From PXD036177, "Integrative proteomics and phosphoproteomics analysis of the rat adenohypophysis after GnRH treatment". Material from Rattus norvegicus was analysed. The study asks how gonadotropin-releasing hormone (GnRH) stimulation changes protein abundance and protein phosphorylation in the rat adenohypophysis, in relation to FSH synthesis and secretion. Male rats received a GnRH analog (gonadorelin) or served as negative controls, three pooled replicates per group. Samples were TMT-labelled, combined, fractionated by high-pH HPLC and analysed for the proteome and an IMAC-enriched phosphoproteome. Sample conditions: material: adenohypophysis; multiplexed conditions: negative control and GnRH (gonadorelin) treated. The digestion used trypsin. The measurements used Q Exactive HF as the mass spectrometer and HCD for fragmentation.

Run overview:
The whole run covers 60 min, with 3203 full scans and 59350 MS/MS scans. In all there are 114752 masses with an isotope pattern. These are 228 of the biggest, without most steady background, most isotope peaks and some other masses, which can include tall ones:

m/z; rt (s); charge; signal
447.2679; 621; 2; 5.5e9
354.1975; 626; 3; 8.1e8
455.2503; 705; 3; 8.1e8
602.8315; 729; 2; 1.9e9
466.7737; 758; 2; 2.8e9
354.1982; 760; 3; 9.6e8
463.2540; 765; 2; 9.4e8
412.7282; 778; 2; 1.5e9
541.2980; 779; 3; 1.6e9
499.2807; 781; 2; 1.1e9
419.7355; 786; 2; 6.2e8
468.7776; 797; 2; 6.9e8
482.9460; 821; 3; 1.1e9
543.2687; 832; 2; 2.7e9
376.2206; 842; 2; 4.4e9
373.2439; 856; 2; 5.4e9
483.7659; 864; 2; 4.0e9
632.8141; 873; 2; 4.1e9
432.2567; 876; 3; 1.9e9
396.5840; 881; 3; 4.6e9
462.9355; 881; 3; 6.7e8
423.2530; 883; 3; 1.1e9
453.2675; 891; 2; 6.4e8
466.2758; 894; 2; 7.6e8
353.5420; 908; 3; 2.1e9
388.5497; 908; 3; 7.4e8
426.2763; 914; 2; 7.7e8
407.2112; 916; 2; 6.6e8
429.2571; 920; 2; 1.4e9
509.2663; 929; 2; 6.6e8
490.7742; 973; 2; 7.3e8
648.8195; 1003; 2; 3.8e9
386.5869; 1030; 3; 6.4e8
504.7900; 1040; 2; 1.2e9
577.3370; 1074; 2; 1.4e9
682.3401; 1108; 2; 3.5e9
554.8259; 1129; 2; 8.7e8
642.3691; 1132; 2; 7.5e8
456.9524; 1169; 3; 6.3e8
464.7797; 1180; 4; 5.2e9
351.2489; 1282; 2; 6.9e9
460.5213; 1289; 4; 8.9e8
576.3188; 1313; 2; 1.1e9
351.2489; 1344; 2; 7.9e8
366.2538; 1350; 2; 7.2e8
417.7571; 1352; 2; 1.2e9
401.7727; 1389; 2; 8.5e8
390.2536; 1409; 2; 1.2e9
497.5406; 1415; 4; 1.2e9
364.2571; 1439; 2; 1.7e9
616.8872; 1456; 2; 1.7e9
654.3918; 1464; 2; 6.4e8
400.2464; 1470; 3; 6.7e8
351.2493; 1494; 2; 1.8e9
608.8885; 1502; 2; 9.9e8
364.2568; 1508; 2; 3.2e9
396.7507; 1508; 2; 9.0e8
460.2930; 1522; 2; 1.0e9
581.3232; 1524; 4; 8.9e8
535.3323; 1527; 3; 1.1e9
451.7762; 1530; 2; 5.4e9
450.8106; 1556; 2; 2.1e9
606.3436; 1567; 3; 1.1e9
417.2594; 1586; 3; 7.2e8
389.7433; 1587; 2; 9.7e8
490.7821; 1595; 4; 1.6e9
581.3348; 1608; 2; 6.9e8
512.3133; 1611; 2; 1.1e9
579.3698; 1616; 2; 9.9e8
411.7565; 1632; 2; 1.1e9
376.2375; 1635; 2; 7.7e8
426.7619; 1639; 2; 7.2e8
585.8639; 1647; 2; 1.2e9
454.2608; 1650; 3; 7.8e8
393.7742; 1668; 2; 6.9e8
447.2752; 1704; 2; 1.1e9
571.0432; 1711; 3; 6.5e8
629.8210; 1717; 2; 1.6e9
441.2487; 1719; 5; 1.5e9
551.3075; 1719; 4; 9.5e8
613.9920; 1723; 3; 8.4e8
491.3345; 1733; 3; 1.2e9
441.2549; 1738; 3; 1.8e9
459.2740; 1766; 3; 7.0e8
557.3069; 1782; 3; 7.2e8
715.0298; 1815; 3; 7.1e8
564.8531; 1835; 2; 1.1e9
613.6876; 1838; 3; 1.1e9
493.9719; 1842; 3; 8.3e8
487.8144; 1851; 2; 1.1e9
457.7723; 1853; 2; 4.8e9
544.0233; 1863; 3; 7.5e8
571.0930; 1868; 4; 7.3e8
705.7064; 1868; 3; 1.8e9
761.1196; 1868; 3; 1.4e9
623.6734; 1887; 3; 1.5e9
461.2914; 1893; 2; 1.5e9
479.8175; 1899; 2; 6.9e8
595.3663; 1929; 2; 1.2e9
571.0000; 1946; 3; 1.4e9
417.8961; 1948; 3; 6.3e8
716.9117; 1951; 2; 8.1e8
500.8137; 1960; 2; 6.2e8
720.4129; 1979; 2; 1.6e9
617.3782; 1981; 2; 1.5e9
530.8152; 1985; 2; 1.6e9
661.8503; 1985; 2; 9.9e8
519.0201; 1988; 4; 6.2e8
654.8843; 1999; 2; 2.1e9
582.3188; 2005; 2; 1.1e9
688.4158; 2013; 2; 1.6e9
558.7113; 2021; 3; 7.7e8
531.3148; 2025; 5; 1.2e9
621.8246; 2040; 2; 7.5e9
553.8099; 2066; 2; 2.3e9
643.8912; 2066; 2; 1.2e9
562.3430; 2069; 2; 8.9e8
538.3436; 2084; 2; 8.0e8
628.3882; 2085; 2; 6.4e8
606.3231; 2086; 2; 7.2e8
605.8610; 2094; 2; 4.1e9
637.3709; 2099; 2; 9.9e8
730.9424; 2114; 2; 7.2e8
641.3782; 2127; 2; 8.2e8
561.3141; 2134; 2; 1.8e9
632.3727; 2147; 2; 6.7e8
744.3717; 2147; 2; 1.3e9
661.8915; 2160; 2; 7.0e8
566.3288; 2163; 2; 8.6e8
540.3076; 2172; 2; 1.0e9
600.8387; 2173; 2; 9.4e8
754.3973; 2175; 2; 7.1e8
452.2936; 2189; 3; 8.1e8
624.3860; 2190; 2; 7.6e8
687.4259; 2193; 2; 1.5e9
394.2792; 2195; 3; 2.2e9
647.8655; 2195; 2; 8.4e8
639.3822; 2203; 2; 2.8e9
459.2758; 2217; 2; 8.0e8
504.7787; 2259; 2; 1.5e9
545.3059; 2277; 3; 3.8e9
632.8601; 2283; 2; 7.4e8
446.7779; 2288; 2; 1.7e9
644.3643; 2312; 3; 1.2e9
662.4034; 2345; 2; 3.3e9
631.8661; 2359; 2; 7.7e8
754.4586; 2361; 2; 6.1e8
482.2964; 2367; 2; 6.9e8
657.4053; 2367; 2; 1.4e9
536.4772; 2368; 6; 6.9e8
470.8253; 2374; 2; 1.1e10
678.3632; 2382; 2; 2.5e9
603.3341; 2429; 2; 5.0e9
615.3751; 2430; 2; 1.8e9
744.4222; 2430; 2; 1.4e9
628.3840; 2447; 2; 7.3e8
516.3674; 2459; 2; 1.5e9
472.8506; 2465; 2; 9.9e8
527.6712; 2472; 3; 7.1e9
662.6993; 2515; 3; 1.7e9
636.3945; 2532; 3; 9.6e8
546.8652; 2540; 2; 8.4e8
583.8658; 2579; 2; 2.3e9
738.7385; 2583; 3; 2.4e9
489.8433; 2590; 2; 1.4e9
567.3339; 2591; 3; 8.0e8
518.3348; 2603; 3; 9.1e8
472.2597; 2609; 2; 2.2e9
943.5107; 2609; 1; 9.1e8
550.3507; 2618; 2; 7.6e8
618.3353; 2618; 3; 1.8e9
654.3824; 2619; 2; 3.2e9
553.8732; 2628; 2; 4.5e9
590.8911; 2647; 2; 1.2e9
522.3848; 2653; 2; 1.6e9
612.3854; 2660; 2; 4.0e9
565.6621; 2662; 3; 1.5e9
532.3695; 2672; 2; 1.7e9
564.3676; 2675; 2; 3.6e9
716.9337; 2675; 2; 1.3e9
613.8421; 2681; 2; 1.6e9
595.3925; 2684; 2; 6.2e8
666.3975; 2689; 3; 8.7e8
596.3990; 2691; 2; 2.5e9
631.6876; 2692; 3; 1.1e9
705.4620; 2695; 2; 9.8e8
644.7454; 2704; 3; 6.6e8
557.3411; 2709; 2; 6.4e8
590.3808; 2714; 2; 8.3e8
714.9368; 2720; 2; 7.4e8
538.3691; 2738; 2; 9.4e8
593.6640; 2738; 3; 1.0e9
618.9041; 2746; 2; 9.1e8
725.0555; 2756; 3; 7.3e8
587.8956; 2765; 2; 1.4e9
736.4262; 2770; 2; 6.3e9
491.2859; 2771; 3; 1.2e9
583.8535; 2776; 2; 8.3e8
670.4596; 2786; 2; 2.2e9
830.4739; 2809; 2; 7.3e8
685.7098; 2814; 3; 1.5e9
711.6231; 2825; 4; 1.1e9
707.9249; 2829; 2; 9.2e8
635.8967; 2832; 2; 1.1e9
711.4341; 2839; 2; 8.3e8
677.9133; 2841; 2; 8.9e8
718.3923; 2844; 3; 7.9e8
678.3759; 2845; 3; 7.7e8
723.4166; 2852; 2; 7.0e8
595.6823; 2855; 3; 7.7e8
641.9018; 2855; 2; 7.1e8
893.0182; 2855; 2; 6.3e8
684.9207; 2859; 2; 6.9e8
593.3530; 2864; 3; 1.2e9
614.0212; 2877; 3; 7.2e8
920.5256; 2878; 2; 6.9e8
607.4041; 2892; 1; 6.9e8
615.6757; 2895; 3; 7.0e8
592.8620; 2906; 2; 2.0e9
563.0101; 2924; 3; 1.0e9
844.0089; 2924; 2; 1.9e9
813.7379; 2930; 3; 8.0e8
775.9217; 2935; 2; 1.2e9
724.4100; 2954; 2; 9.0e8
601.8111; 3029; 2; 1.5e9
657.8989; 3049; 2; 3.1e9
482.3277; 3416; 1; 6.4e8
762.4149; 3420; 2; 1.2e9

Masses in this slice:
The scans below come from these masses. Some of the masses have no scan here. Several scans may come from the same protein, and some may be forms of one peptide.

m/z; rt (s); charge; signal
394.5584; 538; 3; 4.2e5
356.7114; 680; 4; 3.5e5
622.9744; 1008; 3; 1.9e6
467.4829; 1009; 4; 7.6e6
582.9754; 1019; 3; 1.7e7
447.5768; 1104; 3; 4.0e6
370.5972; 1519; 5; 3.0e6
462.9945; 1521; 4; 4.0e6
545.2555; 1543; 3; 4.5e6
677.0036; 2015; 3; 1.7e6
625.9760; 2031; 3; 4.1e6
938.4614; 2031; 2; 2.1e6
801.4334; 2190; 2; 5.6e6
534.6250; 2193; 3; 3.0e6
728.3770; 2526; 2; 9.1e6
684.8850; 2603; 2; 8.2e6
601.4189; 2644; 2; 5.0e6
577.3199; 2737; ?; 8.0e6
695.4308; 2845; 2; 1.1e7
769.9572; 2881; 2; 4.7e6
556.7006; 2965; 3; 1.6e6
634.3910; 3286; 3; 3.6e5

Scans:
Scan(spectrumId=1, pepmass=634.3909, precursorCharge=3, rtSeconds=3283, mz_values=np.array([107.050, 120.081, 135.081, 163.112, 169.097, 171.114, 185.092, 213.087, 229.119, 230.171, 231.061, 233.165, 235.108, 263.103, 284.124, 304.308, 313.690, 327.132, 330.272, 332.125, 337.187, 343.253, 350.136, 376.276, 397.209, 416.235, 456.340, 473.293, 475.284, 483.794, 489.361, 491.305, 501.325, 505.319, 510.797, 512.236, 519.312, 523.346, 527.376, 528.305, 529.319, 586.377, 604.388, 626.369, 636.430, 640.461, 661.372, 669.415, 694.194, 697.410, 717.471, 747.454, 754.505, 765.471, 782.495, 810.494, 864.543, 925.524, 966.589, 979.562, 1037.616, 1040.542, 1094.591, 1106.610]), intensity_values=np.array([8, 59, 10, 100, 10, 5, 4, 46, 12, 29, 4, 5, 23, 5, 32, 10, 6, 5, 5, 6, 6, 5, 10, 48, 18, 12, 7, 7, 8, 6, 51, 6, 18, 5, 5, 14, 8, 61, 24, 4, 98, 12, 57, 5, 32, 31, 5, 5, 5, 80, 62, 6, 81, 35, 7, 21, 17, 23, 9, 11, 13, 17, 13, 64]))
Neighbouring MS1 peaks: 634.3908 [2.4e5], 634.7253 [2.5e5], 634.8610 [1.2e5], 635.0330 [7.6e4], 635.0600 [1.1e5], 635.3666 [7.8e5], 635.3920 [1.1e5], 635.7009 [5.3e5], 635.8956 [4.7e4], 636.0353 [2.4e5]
Best hit: [TMT6plex]-LLALNPDAVELFK[TMT6plex] (prob. 99%)
Source protein: Ubiquitin-associated domain-containing protein 1 (Ubac1, Q5XIR9)
Peak identities: 120.08 -> imm F | 230.17 -> cleaved tag | 284.12 -> int. PDA | 327.13 -> int. NPD | 343.25 -> b(1) | 376.28 -> y(1) | 456.34 -> b(2) | 512.24 -> int. PDAVE | 523.35 -> y(2) | 527.38 -> b(3) | 636.43 -> y(3) | 640.46 -> b(4) | 747.45 -> y(4)-H2O | 754.51 -> b(5) | 765.47 -> y(4) | 864.54 -> y(5) | 966.59 -> b(7) | 1037.62 -> b(8)

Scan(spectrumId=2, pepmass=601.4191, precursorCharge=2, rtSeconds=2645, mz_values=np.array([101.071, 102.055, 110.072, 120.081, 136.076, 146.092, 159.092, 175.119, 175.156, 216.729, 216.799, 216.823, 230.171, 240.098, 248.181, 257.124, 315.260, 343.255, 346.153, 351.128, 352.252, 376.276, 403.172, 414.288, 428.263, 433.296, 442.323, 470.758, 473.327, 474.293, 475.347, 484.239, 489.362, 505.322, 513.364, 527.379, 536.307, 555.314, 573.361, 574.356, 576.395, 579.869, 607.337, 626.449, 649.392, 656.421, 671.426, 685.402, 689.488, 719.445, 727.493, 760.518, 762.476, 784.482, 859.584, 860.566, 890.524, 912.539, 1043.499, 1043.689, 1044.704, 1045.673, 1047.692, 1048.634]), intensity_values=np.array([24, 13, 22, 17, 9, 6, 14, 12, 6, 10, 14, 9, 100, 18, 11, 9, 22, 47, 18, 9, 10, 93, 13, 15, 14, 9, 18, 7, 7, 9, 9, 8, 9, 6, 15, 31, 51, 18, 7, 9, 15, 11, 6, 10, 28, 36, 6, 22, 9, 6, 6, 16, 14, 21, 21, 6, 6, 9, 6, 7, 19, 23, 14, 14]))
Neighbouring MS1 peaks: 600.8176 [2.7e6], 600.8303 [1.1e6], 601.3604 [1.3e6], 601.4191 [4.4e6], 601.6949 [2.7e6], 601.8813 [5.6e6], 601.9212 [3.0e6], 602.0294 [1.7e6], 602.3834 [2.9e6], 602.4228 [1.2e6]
Best hit: [TMT6plex]-IVALTVK[TMT6plex] (prob. 99%)
Source protein: Small ribosomal subunit protein uS15m (Mrps15, Q5XI37)
Peak identities: 230.17 -> cleaved tag | 315.26 -> a(1) | 343.26 -> b(1) | 376.28 -> y(1) | 442.32 -> b(2) | 475.35 -> y(2) | 513.36 -> b(3) | 576.40 -> y(3) | 626.45 -> b(4) | 689.49 -> y(4) | 727.49 -> b(5) | 760.52 -> y(5) | 859.58 -> y(6)

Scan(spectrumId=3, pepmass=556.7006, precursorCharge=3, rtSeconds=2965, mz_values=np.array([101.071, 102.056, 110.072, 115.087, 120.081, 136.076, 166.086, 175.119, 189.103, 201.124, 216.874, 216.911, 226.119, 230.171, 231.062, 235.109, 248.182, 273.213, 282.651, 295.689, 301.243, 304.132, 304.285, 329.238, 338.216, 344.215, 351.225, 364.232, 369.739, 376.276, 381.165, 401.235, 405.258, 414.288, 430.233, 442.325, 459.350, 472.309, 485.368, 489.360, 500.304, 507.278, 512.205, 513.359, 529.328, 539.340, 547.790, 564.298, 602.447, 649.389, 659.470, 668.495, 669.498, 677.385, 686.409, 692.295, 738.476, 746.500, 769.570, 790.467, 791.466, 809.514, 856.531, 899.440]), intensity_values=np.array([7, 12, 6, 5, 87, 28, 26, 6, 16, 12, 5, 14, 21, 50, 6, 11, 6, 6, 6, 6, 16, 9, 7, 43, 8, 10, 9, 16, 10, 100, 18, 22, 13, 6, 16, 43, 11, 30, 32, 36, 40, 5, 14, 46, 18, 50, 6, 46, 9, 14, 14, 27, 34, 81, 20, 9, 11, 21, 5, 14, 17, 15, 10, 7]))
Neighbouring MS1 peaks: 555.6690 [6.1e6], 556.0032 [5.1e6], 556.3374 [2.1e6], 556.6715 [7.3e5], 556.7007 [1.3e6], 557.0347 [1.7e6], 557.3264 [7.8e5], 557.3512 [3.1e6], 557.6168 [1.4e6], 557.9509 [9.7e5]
Best hit: [TMT6plex]-AIVPQALSGIIK[TMT6plex] (prob. 99%)
Source protein: [histone H3]-dimethyl-L-lysine(36) demethylase (Kdm2a, A6HYX1)
Peak identities: 101.07 -> imm Q | 230.17 -> cleaved tag | 273.21 -> a(1) | 376.28 -> y(1) | 414.29 -> b(2) | 485.37 -> a(3) | 489.36 -> y(2) | 513.36 -> b(3) | 602.45 -> y(3) | 659.47 -> y(4) | 738.48 -> b(5) | 746.50 -> y(5) | 809.51 -> b(6)

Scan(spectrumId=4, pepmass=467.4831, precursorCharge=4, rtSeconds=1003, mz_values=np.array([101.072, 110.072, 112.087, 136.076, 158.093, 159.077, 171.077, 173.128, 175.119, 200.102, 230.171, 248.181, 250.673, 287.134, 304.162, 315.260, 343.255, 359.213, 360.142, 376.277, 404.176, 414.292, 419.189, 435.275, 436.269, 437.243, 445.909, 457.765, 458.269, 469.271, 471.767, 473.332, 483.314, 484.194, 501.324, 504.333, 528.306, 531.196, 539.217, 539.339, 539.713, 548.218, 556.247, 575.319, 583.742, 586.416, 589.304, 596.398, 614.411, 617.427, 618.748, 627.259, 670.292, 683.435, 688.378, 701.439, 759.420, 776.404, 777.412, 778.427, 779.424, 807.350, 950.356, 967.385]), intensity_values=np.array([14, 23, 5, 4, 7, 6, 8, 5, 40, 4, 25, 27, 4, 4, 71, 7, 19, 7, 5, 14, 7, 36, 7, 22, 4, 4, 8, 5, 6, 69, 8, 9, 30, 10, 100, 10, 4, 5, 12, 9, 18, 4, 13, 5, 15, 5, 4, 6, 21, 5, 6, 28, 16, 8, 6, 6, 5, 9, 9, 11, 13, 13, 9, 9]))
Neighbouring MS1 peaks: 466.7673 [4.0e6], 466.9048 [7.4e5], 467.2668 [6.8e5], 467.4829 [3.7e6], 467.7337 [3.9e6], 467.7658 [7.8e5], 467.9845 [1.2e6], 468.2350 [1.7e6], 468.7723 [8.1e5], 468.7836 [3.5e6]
Best hit: [TMT6plex]-IASLSAQC[Carbamidomethyl]HNHDER (prob. 99%)
Source protein: Sad1 and UNC84 domain containing 1 (Sun1, A0A8I6A5F2)
Peak identities: 101.07 -> imm Q | 110.07 -> imm H | 112.09 -> imm R-NH3 | 158.09 -> y(1)-NH3 | 159.08 -> int. AS | 175.12 -> y(1) | 200.10 -> int. AQ | 230.17 -> cleaved tag | 287.13 -> y(2)-NH3 | 304.16 -> y(2) | 315.26 -> a(1) | 343.26 -> b(1) | 404.18 -> y(6)^2 | 414.29 -> b(2) | 419.19 -> y(3) | 473.33 -> a(3) | 483.31 -> b(3)-H2O | 484.19 -> y(7)^2 | 501.32 -> b(3) | 539.22 -> y(4)-NH3 | 539.71 -> y(8)-NH3^2 | 548.22 -> y(8)^2 | 556.25 -> y(4) | 583.74 -> y(9)^2 | 586.42 -> a(4) | 596.40 -> b(4)-H2O | 614.41 -> b(4) | 618.75 -> y(10)-NH3^2 | 627.26 -> y(10)^2 | 670.29 -> y(5) | 683.44 -> b(5)-H2O | 701.44 -> b(5) | 807.35 -> y(6) | 950.36 -> y(7)-NH3 | 967.39 -> y(7)

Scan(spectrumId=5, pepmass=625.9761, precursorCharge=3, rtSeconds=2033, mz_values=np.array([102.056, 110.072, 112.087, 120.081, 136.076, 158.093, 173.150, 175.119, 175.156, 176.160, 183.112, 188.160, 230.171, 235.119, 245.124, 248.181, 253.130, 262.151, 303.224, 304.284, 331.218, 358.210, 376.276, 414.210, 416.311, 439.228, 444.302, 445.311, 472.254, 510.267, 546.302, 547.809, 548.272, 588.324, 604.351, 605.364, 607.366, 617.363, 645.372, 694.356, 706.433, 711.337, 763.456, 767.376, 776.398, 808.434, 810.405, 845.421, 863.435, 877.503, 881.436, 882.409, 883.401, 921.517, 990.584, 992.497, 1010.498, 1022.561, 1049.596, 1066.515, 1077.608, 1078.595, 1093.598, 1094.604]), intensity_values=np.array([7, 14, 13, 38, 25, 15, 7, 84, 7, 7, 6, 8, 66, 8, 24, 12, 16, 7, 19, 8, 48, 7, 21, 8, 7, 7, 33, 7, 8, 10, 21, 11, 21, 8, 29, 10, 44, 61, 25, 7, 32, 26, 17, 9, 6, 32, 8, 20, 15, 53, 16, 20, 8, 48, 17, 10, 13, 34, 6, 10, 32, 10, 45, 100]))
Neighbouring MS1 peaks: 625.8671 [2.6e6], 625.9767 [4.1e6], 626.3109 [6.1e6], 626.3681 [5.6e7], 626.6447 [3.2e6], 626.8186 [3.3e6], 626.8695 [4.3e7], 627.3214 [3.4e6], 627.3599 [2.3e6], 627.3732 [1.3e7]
Best hit: [TMT6plex]-TGC[Carbamidomethyl]YVALDQEAYTR (prob. 99%)
Source protein: Arachidonate--CoA ligase (Slc27a4, A6JTS4)
Peak identities: 102.06 -> imm E | 112.09 -> imm R-NH3 | 136.08 -> imm Y | 158.09 -> y(1)-NH3 | 175.12 -> y(1) | 230.17 -> cleaved tag | 303.22 -> a(1) | 331.22 -> b(1) | 439.23 -> y(3) | 510.27 -> y(4) | 548.27 -> b(3) | 711.34 -> b(4) | 767.38 -> y(6) | 810.41 -> b(5) | 863.44 -> b(6)-H2O | 881.44 -> b(6) | 882.41 -> y(7) | 1066.52 -> y(9)

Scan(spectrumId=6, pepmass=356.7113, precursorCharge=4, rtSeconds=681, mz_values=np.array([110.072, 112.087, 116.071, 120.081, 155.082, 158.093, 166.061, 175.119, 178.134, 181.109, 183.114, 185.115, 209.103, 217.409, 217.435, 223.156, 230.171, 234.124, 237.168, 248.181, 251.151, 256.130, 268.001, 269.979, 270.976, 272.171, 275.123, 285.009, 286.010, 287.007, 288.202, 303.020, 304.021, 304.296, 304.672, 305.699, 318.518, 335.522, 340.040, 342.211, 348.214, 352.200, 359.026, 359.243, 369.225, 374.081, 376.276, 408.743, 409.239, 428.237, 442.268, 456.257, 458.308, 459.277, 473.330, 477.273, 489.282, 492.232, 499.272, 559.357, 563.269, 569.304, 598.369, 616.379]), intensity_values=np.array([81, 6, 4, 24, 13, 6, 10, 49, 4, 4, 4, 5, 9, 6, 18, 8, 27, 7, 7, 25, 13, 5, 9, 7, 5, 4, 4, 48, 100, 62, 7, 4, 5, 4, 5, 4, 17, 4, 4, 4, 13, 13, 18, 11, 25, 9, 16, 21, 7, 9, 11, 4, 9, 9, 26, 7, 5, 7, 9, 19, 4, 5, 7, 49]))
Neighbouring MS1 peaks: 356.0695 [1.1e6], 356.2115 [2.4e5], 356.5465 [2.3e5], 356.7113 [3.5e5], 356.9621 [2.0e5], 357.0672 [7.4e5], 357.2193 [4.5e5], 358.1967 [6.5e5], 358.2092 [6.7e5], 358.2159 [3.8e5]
Best hit: [TMT6plex]-QTFAHHPK[TMT6plex] (prob. 95%)
Source protein: Zinc finger protein interacting with ribonucleoprotein K (Zik1, M0RA43)
Peak identities: 110.07 -> imm H | 120.08 -> imm F | 230.17 -> cleaved tag | 237.17 -> y(2)^2 | 305.70 -> y(3)^2 | 376.28 -> y(1) | 459.28 -> b(2) | 473.33 -> y(2)

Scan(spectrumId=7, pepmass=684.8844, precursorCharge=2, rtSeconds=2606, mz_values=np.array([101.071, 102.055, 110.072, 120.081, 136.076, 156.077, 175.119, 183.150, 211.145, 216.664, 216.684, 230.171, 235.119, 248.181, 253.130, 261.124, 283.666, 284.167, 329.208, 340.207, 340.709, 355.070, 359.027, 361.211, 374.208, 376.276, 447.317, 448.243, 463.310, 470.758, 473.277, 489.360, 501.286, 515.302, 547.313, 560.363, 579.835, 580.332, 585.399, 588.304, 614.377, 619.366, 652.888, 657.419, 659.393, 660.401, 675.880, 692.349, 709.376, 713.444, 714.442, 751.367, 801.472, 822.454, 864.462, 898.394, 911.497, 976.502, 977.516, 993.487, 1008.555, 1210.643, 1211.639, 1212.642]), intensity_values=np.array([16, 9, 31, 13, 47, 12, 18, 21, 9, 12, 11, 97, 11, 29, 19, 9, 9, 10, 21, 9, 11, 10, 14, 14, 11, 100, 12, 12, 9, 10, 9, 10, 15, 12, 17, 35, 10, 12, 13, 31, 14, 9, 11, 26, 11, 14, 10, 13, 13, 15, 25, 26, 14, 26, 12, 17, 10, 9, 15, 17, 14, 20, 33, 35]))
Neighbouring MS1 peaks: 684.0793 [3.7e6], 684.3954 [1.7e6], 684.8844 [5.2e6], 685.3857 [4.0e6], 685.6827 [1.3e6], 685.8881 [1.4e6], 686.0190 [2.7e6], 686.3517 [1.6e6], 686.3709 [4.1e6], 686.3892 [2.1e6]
Best hit: [TMT6plex]-MFVQEEK[TMT6plex] (prob. 85%) / other (prob. 15%)
Source protein: Ubiquitin-associated domain-containing protein 1 (Ubac1, Q5XIR9)
Peak identities: 101.07 -> imm Q | 102.06 -> imm E | 120.08 -> imm F | 230.17 -> cleaved tag | 361.21 -> b(1) | 376.28 -> y(1) | 675.88 -> precursor-H2O^2 | 993.49 -> b(6) | 1008.56 -> y(6)

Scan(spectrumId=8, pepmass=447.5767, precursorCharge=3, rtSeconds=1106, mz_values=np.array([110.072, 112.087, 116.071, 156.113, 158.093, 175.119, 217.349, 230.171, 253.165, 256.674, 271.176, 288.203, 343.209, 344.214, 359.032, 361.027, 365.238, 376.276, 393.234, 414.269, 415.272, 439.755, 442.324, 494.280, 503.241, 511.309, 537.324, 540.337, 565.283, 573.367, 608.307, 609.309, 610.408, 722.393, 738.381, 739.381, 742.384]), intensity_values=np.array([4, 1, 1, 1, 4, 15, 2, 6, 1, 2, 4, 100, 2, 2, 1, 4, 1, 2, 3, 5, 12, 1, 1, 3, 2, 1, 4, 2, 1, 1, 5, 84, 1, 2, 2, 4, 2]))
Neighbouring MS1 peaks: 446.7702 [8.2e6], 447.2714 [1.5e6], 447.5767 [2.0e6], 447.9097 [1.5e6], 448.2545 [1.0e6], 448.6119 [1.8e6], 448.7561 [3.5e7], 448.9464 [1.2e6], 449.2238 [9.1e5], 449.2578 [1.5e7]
Best hit: [TMT6plex]-VLMQHC[Carbamidomethyl]PAR (prob. 90%)
Source protein: [histone H3]-dimethyl-L-lysine(36) demethylase (Kdm2a, A6HYX1)
Peak identities: 110.07 -> imm H | 112.09 -> imm R-NH3 | 158.09 -> y(1)-NH3 | 175.12 -> y(1) | 230.17 -> cleaved tag | 343.21 -> y(3) | 442.32 -> b(2) | 503.24 -> y(4) | 573.37 -> b(3)

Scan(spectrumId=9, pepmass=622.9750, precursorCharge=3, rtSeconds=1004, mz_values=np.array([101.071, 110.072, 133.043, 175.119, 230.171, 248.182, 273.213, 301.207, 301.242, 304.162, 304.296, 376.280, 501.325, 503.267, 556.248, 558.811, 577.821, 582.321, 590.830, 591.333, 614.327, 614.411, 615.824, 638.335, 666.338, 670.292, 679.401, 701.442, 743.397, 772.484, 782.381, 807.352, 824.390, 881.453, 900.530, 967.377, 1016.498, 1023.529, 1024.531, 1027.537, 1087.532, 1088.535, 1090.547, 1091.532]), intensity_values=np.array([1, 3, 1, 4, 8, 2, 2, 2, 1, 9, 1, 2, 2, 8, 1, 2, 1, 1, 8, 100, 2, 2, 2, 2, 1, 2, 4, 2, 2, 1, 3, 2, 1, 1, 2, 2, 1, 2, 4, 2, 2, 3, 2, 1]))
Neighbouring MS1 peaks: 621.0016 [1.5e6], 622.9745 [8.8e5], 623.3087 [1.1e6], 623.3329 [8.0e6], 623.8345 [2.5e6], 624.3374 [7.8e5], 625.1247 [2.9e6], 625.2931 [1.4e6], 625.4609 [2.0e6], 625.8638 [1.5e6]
The same neutral mass as scan 4, in a different charge state and at about the same time. Recurring here: scan 4's b(4), b(5), y(1), y(2), y(4), y(5), y(6) and y(7).
Best hit: [TMT6plex]-IASLSAQC[Carbamidomethyl]HNHDER (prob. 99%)
Source protein: Sad1 and UNC84 domain containing 1 (Sun1, A0A8I6A5F2)
Peak identities: 101.07 -> imm Q | 110.07 -> imm H | 133.04 -> imm C(cam) | 175.12 -> y(1) | 230.17 -> cleaved tag | 304.16 -> y(2) | 501.33 -> b(3) | 556.25 -> y(4) | 614.41 -> b(4) | 670.29 -> y(5) | 701.44 -> b(5) | 772.48 -> b(6) | 782.38 -> b(12)^2 | 807.35 -> y(6) | 900.53 -> b(7) | 967.38 -> y(7)

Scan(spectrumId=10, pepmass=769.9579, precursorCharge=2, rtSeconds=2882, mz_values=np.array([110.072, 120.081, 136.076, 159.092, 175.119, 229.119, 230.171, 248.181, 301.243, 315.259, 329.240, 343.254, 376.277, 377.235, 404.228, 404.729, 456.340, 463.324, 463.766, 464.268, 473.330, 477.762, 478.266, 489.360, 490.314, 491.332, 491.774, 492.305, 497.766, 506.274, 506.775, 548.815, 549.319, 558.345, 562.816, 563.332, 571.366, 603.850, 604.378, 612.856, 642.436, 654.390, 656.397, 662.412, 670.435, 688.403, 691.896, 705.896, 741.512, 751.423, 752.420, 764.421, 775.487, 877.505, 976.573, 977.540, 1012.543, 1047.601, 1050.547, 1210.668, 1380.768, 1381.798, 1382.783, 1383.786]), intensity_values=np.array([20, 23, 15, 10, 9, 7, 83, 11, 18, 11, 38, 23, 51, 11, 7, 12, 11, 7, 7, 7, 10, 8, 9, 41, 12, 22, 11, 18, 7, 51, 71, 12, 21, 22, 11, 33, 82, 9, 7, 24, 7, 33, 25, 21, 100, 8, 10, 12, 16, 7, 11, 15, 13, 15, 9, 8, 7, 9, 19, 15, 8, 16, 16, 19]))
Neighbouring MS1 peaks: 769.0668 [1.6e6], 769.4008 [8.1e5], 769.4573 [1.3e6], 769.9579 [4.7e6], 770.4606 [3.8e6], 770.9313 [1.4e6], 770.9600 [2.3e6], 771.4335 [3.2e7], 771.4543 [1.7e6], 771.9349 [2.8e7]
Best hit: [TMT6plex]-VYAVIC[Carbamidomethyl]DLK[TMT6plex] (prob. 99%)
Source protein: E3 ubiquitin-protein ligase (Ubr1, D5MTG9)
Peak identities: 136.08 -> imm Y | 230.17 -> cleaved tag | 301.24 -> a(1) | 329.24 -> b(1) | 376.28 -> y(1) | 489.36 -> y(2) | 492.31 -> b(2) | 563.33 -> b(3) | 604.38 -> y(3) | 662.41 -> b(4) | 764.42 -> y(4) | 775.49 -> b(5) | 877.51 -> y(5) | 976.57 -> y(6) | 1047.60 -> y(7) | 1050.55 -> b(7) | 1210.67 -> y(8)

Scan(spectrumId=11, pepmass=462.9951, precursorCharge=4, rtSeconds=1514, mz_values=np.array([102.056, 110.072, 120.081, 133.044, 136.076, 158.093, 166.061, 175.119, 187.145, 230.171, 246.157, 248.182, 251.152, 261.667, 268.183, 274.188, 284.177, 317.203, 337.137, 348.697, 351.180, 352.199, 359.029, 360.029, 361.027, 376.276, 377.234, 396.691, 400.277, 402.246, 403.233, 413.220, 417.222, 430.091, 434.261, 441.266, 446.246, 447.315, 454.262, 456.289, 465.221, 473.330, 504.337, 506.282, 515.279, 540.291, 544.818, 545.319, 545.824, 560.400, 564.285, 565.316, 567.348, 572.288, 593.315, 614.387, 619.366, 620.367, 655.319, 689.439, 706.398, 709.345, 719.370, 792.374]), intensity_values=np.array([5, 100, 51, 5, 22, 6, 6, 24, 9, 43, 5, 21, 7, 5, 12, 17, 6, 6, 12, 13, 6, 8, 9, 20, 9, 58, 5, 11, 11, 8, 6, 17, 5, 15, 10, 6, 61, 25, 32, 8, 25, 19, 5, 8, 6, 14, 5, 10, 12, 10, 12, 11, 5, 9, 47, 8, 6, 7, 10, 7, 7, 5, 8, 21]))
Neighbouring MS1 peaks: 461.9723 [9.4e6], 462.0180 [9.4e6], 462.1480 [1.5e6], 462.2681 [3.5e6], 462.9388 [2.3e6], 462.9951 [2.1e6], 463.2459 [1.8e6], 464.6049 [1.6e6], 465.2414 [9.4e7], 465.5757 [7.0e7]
Best hit: [TMT6plex]-TDFLTLHHDHEVR (prob. 99%)
Source protein: Sad1 and UNC84 domain containing 1 (Sun1, A0A8I6A5F2)
Peak identities: 102.06 -> imm E | 110.07 -> imm H | 120.08 -> imm F | 158.09 -> y(1)-NH3 | 175.12 -> y(1) | 230.17 -> cleaved tag | 251.15 -> int. LH | 274.19 -> y(2) | 352.20 -> int. TLH | 396.69 -> y(6)^2 | 403.23 -> y(3) | 446.25 -> b(2) | 465.22 -> y(7)^2 | 540.29 -> y(4) | 565.32 -> a(3) | 572.29 -> y(9)^2 | 593.32 -> b(3) | 655.32 -> y(5) | 706.40 -> b(4) | 792.37 -> y(6)

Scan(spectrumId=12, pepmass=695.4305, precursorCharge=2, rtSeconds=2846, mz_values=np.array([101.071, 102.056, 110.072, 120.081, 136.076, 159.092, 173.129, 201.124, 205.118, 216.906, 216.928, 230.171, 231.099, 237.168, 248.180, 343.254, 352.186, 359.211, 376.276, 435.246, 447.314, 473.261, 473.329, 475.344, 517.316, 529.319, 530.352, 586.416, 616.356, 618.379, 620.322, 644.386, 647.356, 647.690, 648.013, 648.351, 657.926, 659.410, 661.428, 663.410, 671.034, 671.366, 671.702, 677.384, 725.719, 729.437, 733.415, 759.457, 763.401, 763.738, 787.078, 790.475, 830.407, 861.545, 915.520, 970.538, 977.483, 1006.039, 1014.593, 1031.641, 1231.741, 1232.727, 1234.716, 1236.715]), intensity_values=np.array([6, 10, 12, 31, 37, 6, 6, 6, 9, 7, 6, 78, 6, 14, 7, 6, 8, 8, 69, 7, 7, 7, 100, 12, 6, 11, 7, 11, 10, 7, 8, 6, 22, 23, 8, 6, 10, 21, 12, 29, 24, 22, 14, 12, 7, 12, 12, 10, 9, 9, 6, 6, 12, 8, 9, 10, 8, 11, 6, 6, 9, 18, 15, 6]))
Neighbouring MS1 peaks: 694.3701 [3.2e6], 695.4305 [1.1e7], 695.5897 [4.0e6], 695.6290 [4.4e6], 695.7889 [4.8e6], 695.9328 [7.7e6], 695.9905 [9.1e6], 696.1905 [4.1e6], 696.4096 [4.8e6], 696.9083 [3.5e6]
Best hit: [TMT6plex]-EGLSLWVK[TMT6plex] (prob. 99%)
Source protein: Sad1 and UNC84 domain containing 1 (Sun1, A0A8I6A5F2)
Peak identities: 102.06 -> imm E | 159.09 -> imm W | 230.17 -> cleaved tag | 359.21 -> b(1) | 376.28 -> y(1) | 475.34 -> y(2) | 529.32 -> b(3) | 616.36 -> b(4) | 644.39 -> y(3)-NH3 | 661.43 -> y(3) | 729.44 -> b(5) | 861.55 -> y(5) | 915.52 -> b(6) | 1014.59 -> b(7) | 1031.64 -> y(7)

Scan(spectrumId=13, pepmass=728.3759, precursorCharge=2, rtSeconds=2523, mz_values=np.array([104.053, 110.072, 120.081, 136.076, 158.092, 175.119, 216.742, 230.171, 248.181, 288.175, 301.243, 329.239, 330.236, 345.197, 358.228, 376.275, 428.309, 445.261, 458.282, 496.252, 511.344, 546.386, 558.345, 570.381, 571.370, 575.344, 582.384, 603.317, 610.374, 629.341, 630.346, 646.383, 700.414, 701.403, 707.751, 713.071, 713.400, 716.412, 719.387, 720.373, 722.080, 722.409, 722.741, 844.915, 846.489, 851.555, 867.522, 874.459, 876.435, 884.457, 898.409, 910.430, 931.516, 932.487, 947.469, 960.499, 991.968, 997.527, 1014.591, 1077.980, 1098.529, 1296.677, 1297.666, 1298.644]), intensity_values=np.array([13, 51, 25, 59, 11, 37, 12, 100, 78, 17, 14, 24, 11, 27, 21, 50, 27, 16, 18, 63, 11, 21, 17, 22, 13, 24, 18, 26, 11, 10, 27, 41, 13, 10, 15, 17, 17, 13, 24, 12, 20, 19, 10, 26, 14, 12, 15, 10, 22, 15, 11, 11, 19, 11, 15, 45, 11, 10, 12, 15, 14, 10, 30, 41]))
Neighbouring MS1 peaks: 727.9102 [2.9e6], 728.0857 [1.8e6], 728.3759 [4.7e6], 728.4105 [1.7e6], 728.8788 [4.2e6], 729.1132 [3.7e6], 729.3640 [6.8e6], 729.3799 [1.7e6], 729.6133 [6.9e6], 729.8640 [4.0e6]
Best hit: [TMT6plex]-QSIWTDFSSR (prob. 98%)
Source protein: Arachidonate--CoA ligase (Slc27a4, A6JTS4)
Peak identities: 120.08 -> imm F | 158.09 -> y(1)-NH3 | 175.12 -> y(1) | 230.17 -> cleaved tag | 330.24 -> a(1) | 358.23 -> b(1) | 445.26 -> b(2) | 496.25 -> y(4) | 558.35 -> b(3) | 898.41 -> y(7) | 960.50 -> b(6) | 1098.53 -> y(9)

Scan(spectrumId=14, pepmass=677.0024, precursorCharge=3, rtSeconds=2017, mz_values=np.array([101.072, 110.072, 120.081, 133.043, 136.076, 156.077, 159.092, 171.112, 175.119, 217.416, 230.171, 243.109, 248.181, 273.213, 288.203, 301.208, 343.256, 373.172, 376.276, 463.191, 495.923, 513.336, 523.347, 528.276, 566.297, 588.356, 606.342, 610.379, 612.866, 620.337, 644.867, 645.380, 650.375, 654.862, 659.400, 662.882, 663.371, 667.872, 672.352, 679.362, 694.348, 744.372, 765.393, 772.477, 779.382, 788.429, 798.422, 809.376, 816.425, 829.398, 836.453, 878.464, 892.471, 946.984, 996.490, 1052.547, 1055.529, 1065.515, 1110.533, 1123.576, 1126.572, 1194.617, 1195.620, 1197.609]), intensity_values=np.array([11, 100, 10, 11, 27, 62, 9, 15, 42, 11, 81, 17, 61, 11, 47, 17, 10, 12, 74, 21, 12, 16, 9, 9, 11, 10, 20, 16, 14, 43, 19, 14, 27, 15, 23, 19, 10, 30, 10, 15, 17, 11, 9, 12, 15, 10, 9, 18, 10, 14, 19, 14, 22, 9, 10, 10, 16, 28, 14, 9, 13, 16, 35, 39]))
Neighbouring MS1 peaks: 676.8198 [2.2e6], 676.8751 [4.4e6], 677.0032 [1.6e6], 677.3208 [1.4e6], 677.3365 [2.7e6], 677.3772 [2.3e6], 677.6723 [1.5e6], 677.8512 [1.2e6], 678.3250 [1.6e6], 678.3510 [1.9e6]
Best hit: LGSDVAC[Carbamidomethyl]SLAYTDYHK[TMT6plex] (prob. 99%)
Source protein: 2-hydroxyacyl-CoA lyase 2 (Ilvbl, A6K931)
Peak identities: 110.07 -> imm H | 133.04 -> imm C(cam) | 136.08 -> imm Y | 171.11 -> b(2) | 230.17 -> cleaved tag | 373.17 -> b(4) | 376.28 -> y(1) | 513.34 -> y(2) | 528.28 -> y(6)^2 | 620.34 -> y(8)^2 | 779.38 -> y(11)^2 | 892.47 -> y(5) | 1055.53 -> y(6) | 1126.57 -> y(7)

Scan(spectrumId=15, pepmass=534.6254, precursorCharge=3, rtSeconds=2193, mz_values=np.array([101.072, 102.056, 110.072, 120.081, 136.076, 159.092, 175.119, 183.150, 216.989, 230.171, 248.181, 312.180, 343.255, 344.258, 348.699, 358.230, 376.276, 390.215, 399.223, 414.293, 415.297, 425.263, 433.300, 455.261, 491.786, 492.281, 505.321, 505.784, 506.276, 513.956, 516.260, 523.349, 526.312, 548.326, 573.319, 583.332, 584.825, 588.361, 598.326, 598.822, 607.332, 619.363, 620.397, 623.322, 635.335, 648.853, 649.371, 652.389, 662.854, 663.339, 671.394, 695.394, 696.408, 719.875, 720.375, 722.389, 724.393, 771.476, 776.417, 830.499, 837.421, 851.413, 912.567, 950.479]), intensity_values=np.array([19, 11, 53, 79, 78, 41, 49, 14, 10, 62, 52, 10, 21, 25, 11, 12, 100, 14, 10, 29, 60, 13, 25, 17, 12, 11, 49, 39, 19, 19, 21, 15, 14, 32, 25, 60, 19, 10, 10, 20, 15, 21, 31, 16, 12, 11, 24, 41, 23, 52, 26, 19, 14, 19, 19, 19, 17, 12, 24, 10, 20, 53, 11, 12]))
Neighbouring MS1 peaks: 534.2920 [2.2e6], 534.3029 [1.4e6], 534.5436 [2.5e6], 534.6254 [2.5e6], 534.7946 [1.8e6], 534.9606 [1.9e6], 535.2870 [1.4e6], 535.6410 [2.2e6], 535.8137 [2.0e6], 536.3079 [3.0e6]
Best hit: [TMT6plex]-QTNYDVFEK[TMT6plex] (prob. 99%)
Source protein: Small ribosomal subunit protein uS15m (Mrps15, Q5XI37)
Peak identities: 101.07 -> imm Q | 102.06 -> imm E | 120.08 -> imm F | 136.08 -> imm Y | 230.17 -> cleaved tag | 358.23 -> b(1) | 376.28 -> y(1) | 505.32 -> y(2) | 506.28 -> y(6)-H2O^2 | 573.32 -> b(3) | 652.39 -> y(3) | 851.41 -> b(5) | 950.48 -> b(6)

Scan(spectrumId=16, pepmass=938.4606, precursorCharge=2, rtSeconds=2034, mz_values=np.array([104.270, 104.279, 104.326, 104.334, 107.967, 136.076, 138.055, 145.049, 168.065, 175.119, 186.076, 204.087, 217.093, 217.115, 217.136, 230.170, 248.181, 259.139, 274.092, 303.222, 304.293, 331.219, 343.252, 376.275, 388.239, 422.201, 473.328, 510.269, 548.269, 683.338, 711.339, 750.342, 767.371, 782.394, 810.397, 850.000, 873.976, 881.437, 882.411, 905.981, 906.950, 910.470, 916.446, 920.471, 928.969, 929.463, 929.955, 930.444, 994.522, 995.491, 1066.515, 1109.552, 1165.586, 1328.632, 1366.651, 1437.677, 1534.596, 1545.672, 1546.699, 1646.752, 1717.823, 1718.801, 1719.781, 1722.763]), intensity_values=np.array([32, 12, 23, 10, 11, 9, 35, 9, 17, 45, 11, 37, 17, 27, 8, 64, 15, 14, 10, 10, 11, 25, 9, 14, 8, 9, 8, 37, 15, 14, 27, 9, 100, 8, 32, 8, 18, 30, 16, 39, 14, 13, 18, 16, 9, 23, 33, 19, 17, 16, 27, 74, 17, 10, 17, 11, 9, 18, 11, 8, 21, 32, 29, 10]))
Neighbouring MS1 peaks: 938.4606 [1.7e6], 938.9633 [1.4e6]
Same neutral mass as scan 5, at another charge and at about the same time. The peaks in common include scan 5's b(3), b(4), b(5), b(6), y(1), y(4), y(6) and y(9).
Best hit: [TMT6plex]-TGC[Carbamidomethyl]YVALDQEAYTR (prob. 99%)
Source protein: Arachidonate--CoA ligase (Slc27a4, A6JTS4)
Peak identities: 136.08 -> imm Y | 175.12 -> y(1) | 230.17 -> cleaved tag | 259.14 -> y(2)-NH3 | 303.22 -> a(1) | 331.22 -> b(1) | 388.24 -> b(2) | 422.20 -> y(3)-NH3 | 510.27 -> y(4) | 548.27 -> b(3) | 683.34 -> a(4) | 711.34 -> b(4) | 750.34 -> y(6)-NH3 | 767.37 -> y(6) | 810.40 -> b(5) | 881.44 -> b(6) | 929.46 -> precursor-H2O^2 | 929.96 -> precursor-NH3^2 | 994.52 -> b(7) | 995.49 -> y(8) | 1066.52 -> y(9) | 1109.55 -> b(8) | 1165.59 -> y(10) | 1328.63 -> y(11) | 1366.65 -> b(10) | 1437.68 -> b(11)

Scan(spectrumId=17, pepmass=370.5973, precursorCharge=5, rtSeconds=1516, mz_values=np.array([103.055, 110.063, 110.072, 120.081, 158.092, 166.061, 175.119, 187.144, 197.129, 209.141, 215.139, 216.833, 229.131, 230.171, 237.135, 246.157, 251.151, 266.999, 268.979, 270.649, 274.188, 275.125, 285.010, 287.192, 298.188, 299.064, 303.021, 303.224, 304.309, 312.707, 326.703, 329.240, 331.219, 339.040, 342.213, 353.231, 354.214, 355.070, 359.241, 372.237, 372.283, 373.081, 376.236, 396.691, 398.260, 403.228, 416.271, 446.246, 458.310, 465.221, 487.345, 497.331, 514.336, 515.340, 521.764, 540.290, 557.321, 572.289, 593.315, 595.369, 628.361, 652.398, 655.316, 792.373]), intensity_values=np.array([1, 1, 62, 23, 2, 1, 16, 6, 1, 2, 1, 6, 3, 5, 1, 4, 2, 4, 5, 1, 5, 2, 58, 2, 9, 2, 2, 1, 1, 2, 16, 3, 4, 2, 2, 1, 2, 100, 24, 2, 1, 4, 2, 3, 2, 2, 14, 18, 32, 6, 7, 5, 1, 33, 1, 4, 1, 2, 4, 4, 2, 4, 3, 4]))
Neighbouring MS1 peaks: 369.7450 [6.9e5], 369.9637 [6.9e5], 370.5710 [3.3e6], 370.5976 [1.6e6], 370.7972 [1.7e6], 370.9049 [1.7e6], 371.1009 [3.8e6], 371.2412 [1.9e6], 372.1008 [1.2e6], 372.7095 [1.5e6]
The same neutral mass as scan 11, at another charge and at about the same time. The peaks in common include that scan's y(2), y(3), y(4), y(5), y(6), y(6)^2, y(7)^2 and y(9)^2.
Best hit: [TMT6plex]-TDFLTLHHDHEVR (prob. 99%)
Source protein: Sad1 and UNC84 domain containing 1 (Sun1, A0A8I6A5F2)
Peak identities: 110.07 -> imm H | 120.08 -> imm F | 158.09 -> y(1)-NH3 | 175.12 -> y(1) | 230.17 -> cleaved tag | 270.65 -> y(4)^2 | 274.19 -> y(2) | 303.22 -> a(1) | 331.22 -> b(1) | 396.69 -> y(6)^2 | 403.23 -> y(3) | 446.25 -> b(2) | 465.22 -> y(7)^2 | 521.76 -> y(8)^2 | 540.29 -> y(4) | 572.29 -> y(9)^2 | 593.32 -> b(3) | 655.32 -> y(5) | 792.37 -> y(6)
Apparently also in the isolation window: [TMT6plex]-VSVHVLAR, charge 3, m/z 370.57; its peaks: 246.16 -> y(2) | 359.24 -> y(3) | 416.27 -> b(2) | 458.31 -> y(4) | 515.34 -> b(3) | 595.37 -> y(5) | 652.40 -> b(4)

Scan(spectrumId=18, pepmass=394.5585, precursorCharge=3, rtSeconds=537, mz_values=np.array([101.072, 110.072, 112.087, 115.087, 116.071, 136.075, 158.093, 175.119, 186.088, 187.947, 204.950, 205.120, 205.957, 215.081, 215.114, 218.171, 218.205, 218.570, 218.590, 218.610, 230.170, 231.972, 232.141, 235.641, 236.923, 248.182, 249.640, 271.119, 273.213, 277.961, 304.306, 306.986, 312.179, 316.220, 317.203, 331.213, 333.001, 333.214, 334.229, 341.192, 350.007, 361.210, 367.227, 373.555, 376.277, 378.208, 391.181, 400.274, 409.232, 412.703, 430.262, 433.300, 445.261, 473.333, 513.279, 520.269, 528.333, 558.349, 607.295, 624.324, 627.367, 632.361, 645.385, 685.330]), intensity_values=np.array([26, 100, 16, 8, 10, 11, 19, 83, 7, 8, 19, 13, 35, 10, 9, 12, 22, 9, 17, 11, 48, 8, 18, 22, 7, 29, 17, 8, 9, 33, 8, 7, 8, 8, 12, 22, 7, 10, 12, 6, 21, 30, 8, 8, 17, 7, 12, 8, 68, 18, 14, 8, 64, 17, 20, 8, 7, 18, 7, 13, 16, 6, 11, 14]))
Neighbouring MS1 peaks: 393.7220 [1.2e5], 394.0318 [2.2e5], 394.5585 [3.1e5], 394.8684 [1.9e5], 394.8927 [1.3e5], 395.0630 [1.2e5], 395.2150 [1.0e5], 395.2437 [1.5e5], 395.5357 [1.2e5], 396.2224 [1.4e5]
Best hit: [TMT6plex]-SQLSQPHR (prob. 99%)
Source protein: Sad1 and UNC84 domain containing 1 (Sun1, A0A8I6A5F2)
Peak identities: 101.07 -> imm Q | 110.07 -> imm H | 112.09 -> imm R-NH3 | 158.09 -> y(1)-NH3 | 175.12 -> y(1) | 205.12 -> y(3)^2 | 230.17 -> cleaved tag | 312.18 -> y(2) | 317.20 -> b(1) | 409.23 -> y(3) | 445.26 -> b(2) | 520.27 -> y(4)-NH3 | 558.35 -> b(3) | 607.30 -> y(5)-NH3 | 624.32 -> y(5) | 627.37 -> b(4)-H2O | 645.39 -> b(4)

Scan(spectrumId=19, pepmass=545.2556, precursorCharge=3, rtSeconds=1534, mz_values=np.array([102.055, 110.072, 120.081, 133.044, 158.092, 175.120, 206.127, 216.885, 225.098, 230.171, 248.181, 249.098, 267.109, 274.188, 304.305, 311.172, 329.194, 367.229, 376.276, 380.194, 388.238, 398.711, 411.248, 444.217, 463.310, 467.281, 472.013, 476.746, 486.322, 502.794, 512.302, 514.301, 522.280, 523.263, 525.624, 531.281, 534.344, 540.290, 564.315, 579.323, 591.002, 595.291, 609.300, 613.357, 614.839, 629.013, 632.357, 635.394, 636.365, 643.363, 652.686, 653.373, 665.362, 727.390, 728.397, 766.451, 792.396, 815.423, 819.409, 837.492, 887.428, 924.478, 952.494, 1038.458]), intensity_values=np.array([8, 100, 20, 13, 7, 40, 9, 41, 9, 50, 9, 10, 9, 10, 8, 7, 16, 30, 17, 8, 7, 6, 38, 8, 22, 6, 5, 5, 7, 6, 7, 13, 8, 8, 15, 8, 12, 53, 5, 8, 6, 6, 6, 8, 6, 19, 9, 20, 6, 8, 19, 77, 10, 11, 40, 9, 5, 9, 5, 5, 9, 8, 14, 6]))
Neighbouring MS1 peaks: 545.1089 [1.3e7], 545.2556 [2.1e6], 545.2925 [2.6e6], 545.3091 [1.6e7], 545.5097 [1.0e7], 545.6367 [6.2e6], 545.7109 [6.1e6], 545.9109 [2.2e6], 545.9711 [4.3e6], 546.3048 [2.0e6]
Best hit: [TMT6plex]-TGPFC[Carbamidomethyl]MDHEPGR with an M+1 precursor (prob. 50%) / other (prob. 50%)
Source protein: E3 ubiquitin-protein ligase (Ubr1, D5MTG9), if the peptide is right
Peak identities: 102.06 -> imm E | 110.07 -> imm H | 120.08 -> imm F | 133.04 -> imm C(cam) | 158.09 -> y(1)-NH3 | 175.12 -> y(1) | 230.17 -> cleaved tag | 329.19 -> y(3) | 388.24 -> b(2) | 467.28 -> b(3)-H2O | 595.29 -> y(5) | 632.36 -> b(4) | 792.40 -> b(5) | 1038.46 -> b(7)

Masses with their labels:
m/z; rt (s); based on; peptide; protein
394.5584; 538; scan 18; [TMT6plex]-SQLSQPHR; Sun1
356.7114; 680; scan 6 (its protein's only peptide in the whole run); [TMT6plex]-QTFAHHPK[TMT6plex]; Zik1 (rests on one peptide)
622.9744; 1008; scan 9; [TMT6plex]-IASLSAQC[Carbamidomethyl]HNHDER; Sun1
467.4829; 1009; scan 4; [TMT6plex]-IASLSAQC[Carbamidomethyl]HNHDER; Sun1
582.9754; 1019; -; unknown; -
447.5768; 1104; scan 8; [TMT6plex]-VLMQHC[Carbamidomethyl]PAR; Kdm2a
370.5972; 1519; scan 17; [TMT6plex]-TDFLTLHHDHEVR; Sun1
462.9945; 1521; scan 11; [TMT6plex]-TDFLTLHHDHEVR; Sun1
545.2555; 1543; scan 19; [TMT6plex]-TGPFC[Carbamidomethyl]MDHEPGR with an M+1 precursor (only a guess); Ubr1, if the peptide is right
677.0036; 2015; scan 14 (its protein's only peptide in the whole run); LGSDVAC[Carbamidomethyl]SLAYTDYHK[TMT6plex]; Ilvbl (rests on one peptide)
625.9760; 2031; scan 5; [TMT6plex]-TGC[Carbamidomethyl]YVALDQEAYTR; Slc27a4
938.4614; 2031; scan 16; [TMT6plex]-TGC[Carbamidomethyl]YVALDQEAYTR; Slc27a4
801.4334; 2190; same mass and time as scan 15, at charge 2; [TMT6plex]-QTNYDVFEK[TMT6plex]; Mrps15
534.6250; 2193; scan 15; [TMT6plex]-QTNYDVFEK[TMT6plex]; Mrps15
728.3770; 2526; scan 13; [TMT6plex]-QSIWTDFSSR; Slc27a4
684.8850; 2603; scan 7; [TMT6plex]-MFVQEEK[TMT6plex]; Ubac1
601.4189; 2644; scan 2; [TMT6plex]-IVALTVK[TMT6plex]; Mrps15
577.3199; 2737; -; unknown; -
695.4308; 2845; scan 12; [TMT6plex]-EGLSLWVK[TMT6plex]; Sun1
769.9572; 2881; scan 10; [TMT6plex]-VYAVIC[Carbamidomethyl]DLK[TMT6plex]; Ubr1
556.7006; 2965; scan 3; [TMT6plex]-AIVPQALSGIIK[TMT6plex]; Kdm2a
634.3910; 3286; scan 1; [TMT6plex]-LLALNPDAVELFK[TMT6plex]; Ubac1

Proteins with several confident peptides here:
- Scans 1 and 7: 2 peptides of Ubiquitin-associated domain-containing protein 1 (Ubac1, Q5XIR9). These scans cover residues 1-7 and 166-178 of its 409 residues.
- Scans 2 and 15: 2 peptides of Small ribosomal subunit protein uS15m (Mrps15, Q5XI37). These scans cover residues 129-135 and 172-180 of its 257 residues.
- Scans 3 and 8: 2 peptides of [histone H3]-dimethyl-L-lysine(36) demethylase (Kdm2a, A6HYX1). These scans cover residues 835-843 and 939-950 of its 1161 residues.
- Scans 4, 9, 11, 12, 17 and 18: 4 peptides of Sad1 and UNC84 domain containing 1 (Sun1, A0A8I6A5F2). These scans cover residues 355-362, 525-538, 561-568 and 588-600 of its 944 residues.
- Scans 5, 13 and 16: 2 peptides of Arachidonate--CoA ligase (Slc27a4, A6JTS4). These scans cover residues 365-374 and 622-635 of its 643 residues.